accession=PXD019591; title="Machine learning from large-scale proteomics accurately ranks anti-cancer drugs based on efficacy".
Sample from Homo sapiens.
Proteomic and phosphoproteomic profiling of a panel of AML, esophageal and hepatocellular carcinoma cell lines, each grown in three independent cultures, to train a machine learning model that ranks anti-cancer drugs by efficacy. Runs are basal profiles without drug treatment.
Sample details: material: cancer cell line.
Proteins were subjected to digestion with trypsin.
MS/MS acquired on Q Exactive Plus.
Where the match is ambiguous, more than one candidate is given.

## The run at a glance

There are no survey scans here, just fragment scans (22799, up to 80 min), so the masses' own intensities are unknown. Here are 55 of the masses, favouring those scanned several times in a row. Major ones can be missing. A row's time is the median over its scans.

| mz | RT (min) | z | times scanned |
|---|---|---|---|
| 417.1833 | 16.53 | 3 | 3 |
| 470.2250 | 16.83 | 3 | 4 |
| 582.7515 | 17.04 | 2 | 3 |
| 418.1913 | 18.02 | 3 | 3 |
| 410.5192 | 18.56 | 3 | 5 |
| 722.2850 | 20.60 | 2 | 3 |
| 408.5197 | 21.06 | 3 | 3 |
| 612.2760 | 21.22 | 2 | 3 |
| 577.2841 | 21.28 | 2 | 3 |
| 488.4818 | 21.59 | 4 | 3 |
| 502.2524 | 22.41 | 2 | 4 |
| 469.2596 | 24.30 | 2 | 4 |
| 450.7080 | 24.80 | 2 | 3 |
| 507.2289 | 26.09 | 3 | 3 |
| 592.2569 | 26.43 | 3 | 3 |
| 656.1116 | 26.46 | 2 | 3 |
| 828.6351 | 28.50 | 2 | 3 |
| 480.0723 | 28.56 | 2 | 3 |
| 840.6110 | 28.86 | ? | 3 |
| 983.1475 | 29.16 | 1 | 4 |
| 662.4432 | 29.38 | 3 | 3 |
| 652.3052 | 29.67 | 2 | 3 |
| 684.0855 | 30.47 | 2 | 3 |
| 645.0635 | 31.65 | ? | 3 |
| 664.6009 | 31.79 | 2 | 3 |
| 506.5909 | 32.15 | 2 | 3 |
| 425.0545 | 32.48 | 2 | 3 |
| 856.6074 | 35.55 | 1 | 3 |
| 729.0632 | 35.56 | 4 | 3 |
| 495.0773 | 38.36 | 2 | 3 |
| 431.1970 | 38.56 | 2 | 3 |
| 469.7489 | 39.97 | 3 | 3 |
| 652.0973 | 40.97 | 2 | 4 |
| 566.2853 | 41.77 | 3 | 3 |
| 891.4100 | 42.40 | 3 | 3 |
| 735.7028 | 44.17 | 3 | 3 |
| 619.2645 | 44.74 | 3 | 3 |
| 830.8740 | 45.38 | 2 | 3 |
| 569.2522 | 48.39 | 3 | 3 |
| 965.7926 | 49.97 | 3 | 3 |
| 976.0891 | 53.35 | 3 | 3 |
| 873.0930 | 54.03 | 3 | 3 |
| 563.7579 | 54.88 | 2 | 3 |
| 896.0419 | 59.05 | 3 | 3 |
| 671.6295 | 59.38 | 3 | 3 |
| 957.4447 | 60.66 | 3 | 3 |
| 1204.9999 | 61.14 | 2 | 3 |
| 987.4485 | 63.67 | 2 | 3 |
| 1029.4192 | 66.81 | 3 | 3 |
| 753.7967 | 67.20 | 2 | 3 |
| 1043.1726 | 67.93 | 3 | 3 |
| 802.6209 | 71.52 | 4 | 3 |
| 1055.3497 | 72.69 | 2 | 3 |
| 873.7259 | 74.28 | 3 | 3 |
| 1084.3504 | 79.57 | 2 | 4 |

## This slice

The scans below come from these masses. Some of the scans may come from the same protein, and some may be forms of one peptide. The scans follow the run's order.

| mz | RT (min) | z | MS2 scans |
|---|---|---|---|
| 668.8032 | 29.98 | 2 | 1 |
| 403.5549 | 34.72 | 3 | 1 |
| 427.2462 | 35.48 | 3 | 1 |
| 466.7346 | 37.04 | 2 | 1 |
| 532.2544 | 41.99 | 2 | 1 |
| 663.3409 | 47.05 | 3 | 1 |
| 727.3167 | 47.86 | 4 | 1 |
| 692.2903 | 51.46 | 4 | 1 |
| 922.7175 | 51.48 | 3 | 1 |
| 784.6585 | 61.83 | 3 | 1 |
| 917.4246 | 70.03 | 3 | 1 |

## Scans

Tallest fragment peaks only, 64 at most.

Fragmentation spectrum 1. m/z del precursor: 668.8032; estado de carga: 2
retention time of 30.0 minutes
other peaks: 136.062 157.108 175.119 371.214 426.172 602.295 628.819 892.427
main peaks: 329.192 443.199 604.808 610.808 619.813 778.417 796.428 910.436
Call: RGNDPLTSS(+79.97)PGR
How sure: 80%
Next best: RGNDPLTS(+79.97)SPGR (confidence 5%)
Positional isomers that this scan does not fully resolve.
Ion assignments for the first candidate:
175.119 y1
329.192 y3
443.199 b4
157.108 y1-H2O
796.428 y8-H3PO4
426.172 b4-NH3
910.436 b9-H3PO4
619.813 precursor-H3PO4^2

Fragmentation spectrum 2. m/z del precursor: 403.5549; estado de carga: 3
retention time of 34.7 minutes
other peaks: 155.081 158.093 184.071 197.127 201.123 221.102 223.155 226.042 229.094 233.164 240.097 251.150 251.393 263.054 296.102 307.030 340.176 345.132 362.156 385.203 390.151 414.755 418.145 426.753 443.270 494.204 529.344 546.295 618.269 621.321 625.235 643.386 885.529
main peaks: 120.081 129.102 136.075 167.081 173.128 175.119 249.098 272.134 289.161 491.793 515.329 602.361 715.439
Call: NNQHISLLNR
How sure: 99%
Next best: none close
Ion assignments:
175.119 y1
289.161 y2
515.329 y4
602.361 y5
715.439 y6
426.753 y7^2
229.094 b2
494.204 b4
158.093 y1-NH3
272.134 y2-NH3
173.128 internal IS-CO
201.123 internal IS
223.155 internal HI-CO
251.150 internal HI

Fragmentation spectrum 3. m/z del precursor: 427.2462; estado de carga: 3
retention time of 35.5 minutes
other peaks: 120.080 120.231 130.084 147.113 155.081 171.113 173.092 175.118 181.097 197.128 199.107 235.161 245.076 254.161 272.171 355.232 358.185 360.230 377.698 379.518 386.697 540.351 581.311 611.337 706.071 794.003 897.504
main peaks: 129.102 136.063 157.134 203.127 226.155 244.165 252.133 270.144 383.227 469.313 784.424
Call: PTAILDEAPKPK
How sure: 99%
Next best: none close
Ion assignments:
147.113 y1
244.165 y2
469.313 y4
235.161 y4^2
540.351 y5
784.424 y7
897.504 y8
199.107 b2
270.144 b3
383.227 b4
611.337 b6
129.102 y1-H2O
226.155 y2-H2O
355.232 y3-NH3
181.097 b2-H2O
252.133 b3-H2O
171.113 a2
155.081 internal TA-H2O
173.092 internal TA
245.076 internal DE

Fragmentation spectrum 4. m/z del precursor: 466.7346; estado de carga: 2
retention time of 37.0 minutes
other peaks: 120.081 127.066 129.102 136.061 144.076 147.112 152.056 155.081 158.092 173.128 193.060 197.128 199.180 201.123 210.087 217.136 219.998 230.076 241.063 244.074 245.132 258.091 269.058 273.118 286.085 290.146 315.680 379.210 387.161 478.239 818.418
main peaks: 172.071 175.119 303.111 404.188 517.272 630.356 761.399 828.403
Call: NGMLLNDR
How sure: 99%
Next best: none close
Ion assignments:
175.119 y1
290.146 y2
404.188 y3
517.272 y4
630.356 y5
315.680 y5^2
761.399 y6
818.418 y7
172.071 b2
303.111 b3
158.092 y1-NH3
273.118 y2-NH3
387.161 y3-NH3
286.085 b3-NH3
144.076 a2
217.136 internal ML-CO
230.076 internal ND
245.132 internal ML

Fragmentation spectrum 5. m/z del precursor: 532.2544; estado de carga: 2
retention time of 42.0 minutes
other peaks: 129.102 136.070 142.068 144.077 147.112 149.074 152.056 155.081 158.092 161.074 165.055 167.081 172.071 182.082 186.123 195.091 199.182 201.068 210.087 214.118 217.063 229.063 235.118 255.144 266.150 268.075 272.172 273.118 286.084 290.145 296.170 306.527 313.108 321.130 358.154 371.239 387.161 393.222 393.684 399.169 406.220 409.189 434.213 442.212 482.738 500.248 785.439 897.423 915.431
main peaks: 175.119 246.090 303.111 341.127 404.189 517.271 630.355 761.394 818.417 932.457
Against scan 4, this peptide measures about 131.04 Da heavier. Shared peaks include scan 4's y1, y2, y3, y4, y5, y6 and y7. Moved by the same mass: scan 4's b2 to 303.111 (b3 here).
Call: MNGMLLNDR
How sure: 99%
Next best: none close
Ion assignments:
175.119 y1
290.145 y2
404.189 y3
517.271 y4
630.355 y5
761.394 y6
818.417 y7
932.457 y8
246.090 b2
303.111 b3
158.092 y1-NH3
273.118 y2-NH3
387.161 y3-NH3
500.248 y4-NH3
915.431 y8-NH3
229.063 b2-NH3
286.084 b3-NH3
144.077 internal NG-CO
172.071 internal NG

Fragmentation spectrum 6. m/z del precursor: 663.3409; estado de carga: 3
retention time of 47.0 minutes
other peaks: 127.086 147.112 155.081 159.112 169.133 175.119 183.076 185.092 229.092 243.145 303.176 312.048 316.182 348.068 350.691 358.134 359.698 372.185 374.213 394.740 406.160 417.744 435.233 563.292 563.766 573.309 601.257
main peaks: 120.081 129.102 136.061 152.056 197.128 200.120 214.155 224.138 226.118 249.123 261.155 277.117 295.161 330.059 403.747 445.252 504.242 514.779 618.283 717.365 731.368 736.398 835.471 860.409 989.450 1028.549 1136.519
Call: QLAKPQSVFEELNNENK
How sure: 99%
Next best: none close
Ion assignments:
147.112 y1
261.155 y2
504.242 y4
618.283 y5
731.368 y6
860.409 y7
989.450 y8
1136.519 y9
129.102 y1-H2O
243.145 y2-H2O
372.185 y3-H2O
601.257 y5-NH3
224.138 b2-H2O
736.398 b7-NH3
835.471 b8-NH3
417.744 b8-H2O^2
214.155 a2
358.134 internal NNE
406.160 internal FEE
120.081 immonium F

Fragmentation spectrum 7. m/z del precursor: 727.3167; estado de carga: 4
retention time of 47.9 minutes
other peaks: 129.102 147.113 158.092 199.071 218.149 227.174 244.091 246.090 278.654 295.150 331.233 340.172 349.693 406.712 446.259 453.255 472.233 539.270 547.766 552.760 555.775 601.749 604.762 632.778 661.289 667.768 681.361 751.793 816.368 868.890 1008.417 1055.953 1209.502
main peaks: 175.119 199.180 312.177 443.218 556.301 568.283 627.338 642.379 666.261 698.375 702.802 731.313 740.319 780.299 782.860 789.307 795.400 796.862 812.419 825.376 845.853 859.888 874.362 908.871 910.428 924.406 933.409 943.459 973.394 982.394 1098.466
Call: RGGS(+79.97)LDINDGHC(+57.02)GTGLGSEMNAALMHR
How sure: 99%
Next best: none close
Ion assignments:
175.119 y1
312.177 y2
443.218 y3
556.301 y4
278.654 y4^2
627.338 y5
698.375 y6
349.693 y6^2
812.419 y7
406.712 y7^2
943.459 y8
472.233 y8^2
666.261 b6
1008.417 b9
601.749 b11^2
789.307 b15^2
845.853 b16^2
874.362 b17^2
982.394 b19^2
158.092 y1-NH3
295.150 y2-NH3
539.270 y4-NH3
340.172 b4-H3PO4
453.255 b5-H3PO4
568.283 b6-H3PO4
681.361 b7-H3PO4
910.428 b9-H3PO4
552.760 b11-H3PO4^2
632.778 b12-H3PO4^2
661.289 b13-H3PO4^2
751.793 b14-H2O^2
740.319 b15-H3PO4^2
780.299 b15-H2O^2
796.862 b16-H3PO4^2
825.376 b17-H3PO4^2
868.890 b18-H3PO4^2
908.871 b18-H2O^2
933.409 b19-H3PO4^2
973.394 b19-H2O^2
1055.953 b21-H3PO4^2
246.090 internal MN

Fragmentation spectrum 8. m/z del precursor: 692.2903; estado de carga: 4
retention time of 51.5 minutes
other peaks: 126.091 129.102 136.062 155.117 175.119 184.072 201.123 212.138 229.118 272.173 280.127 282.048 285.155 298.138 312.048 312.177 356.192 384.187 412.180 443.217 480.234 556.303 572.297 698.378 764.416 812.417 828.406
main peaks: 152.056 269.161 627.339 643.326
Relative to scan 7, this peptide measures about 140.11 Da lighter. Recurring here: that scan's y1, y2, y3, y4, y5, y6 and y7.
Call: GGS(+79.97)LDINDGHC(+57.02)GTGLGSEM(+15.99)NAALMHR
How sure: 80%
Next best: none close
Ion assignments:
175.119 y1
312.177 y2
443.217 y3
556.303 y4
627.339 y5
698.378 y6
812.417 y7
480.234 y8^2
282.048 b3
184.072 b3-H3PO4
412.180 b5-H3PO4

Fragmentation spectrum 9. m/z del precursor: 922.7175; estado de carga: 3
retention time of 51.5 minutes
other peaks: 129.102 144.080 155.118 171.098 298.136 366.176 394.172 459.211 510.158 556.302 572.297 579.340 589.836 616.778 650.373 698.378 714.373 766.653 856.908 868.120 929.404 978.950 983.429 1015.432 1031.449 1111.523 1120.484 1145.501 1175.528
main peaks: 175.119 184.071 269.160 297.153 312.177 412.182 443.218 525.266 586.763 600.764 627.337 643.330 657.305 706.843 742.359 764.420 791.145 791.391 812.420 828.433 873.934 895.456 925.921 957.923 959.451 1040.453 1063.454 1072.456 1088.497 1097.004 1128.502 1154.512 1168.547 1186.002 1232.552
Against scan 7, this peptide measures about 140.11 Da lighter. Shared peaks include that scan's y1, y2, y3, y4, y5, y6 and y7.
Call: GGS(+79.97)LDINDGHC(+57.02)GTGLGSEM(+15.99)NAALMHR
How sure: 98%
Next best: none close
Ion assignments:
175.119 y1
312.177 y2
443.218 y3
556.302 y4
627.337 y5
698.378 y6
812.420 y7
959.451 y8
1088.497 y9
1175.528 y10
1232.552 y11
616.778 y11^2
929.404 y17^2
957.923 y18^2
1015.432 y19^2
1072.456 y20^2
510.158 b5
895.456 y8-CH4SO
1111.523 y10-CH4SO
1168.547 y11-CH4SO
925.921 y18-CH4SO^2
983.429 y19-CH4SO^2
1040.453 y20-CH4SO^2
1063.454 y20-H2O^2
1120.484 y21-NH3^2
184.071 b3-H3PO4
297.153 b4-H3PO4
412.182 b5-H3PO4
525.266 b6-H3PO4

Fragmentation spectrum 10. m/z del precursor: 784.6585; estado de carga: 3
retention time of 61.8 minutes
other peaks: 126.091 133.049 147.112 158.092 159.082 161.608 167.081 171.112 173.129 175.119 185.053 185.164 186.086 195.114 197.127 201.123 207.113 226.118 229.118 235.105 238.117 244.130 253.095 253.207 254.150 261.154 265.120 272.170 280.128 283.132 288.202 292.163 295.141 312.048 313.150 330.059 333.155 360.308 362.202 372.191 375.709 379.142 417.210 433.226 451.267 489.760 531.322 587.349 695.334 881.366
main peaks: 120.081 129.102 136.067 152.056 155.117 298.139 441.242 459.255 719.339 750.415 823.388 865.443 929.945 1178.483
Call: S(+79.97)LDFFRS(+79.97)MDDIDYKPTNK
How sure: 99%
Next best: none close
Ion assignments:
147.112 y1
261.154 y2
362.202 y3
459.255 y4
587.349 y5
750.415 y6
375.709 y6^2
865.443 y7
433.226 y7^2
489.760 y8^2
129.102 y1-H2O
244.130 y2-NH3
441.242 y4-H2O
929.945 y15-H3PO4^2
298.139 b3-H3PO4
253.095 a2
201.123 internal LD-CO
229.118 internal LD
292.163 internal YK
295.141 internal FF
313.150 internal PTN
120.081 immonium F

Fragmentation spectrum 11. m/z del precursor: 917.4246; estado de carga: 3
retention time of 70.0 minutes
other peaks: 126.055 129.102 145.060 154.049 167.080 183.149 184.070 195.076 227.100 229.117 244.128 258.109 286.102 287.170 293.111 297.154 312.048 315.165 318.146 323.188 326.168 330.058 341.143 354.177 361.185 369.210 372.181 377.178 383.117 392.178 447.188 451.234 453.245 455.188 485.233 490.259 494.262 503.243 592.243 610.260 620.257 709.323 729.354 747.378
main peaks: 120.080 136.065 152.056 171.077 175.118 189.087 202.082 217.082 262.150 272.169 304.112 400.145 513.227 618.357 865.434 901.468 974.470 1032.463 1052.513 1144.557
Call: SESGGLGVSMVEYVLSSS(+79.97)PADKLDSR
How sure: 55%
Next best: SESGGLGVSMVEYVLSS(+79.97)SPADKLDSR (confidence 20%); SESGGLGVSMVEYVLS(+79.97)SSPADKLDSR (confidence 10%)
Positional isomers that this scan does not fully resolve.
Ion assignments for the first candidate:
175.118 y1
262.150 y2
377.178 y3
490.259 y4
618.357 y5
901.468 y8
451.234 y8^2
1032.463 y18^2
217.082 b2
304.112 b3
1144.557 y11-H3PO4
286.102 b3-H2O
400.145 b5-H2O
513.227 b6-H2O
189.087 a2
145.060 internal SG
184.070 internal SGG-H2O
202.082 internal SGG
229.117 internal VE
244.128 internal DK
293.111 internal EY
315.165 internal ADK
318.146 internal VSM
392.178 internal VEY
447.188 internal SMVE

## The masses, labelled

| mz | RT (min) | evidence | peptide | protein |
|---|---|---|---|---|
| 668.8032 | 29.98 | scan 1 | RGNDPLTSS(+79.97)PGR (site uncertain) | MCM2 |
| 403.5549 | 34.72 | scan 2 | NNQHISLLNR | GOLGA8N (or a close relative) |
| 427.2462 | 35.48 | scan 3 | PTAILDEAPKPK | YJU2 |
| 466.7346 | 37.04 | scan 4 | NGMLLNDR | PABPC1 (or a close relative) |
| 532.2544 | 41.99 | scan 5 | MNGMLLNDR | PABPC1 (or a close relative) |
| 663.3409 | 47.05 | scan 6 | QLAKPQSVFEELNNENK | GOLGA8N (or a close relative) |
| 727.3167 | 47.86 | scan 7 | RGGS(+79.97)LDINDGHC(+57.02)GTGLGSEMNAALMHR | GRAP2 |
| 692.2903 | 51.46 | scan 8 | GGS(+79.97)LDINDGHC(+57.02)GTGLGSEM(+15.99)NAALMHR (uncertain) | GRAP2, if the peptide is right |
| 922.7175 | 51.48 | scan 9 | GGS(+79.97)LDINDGHC(+57.02)GTGLGSEM(+15.99)NAALMHR | GRAP2 |
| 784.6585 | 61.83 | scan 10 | S(+79.97)LDFFRS(+79.97)MDDIDYKPTNK | DENND1B |
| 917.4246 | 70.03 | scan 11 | SESGGLGVSMVEYVLSSS(+79.97)PADKLDSR (site uncertain) | PUM2 |

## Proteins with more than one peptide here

- Scans 2 and 6: 2 peptides of Golgin subfamily A member 8N (GOLGA8N, F8WBI6). These scans cover residues 328-337 and 366-382 of its 632 residues. Each could also come from a close relative.
- Scans 4 and 5: 2 peptides of Polyadenylate-binding protein 1 (PABPC1, P11940). These scans cover residues 158-166 of its 636 residues. Each could also come from a close relative.
- Scans 7 and 9: 2 peptides of GRB2-related adapter protein 2 (GRAP2, O75791). These scans cover residues 233-259 of its 330 residues. Scan 8 may belong here too.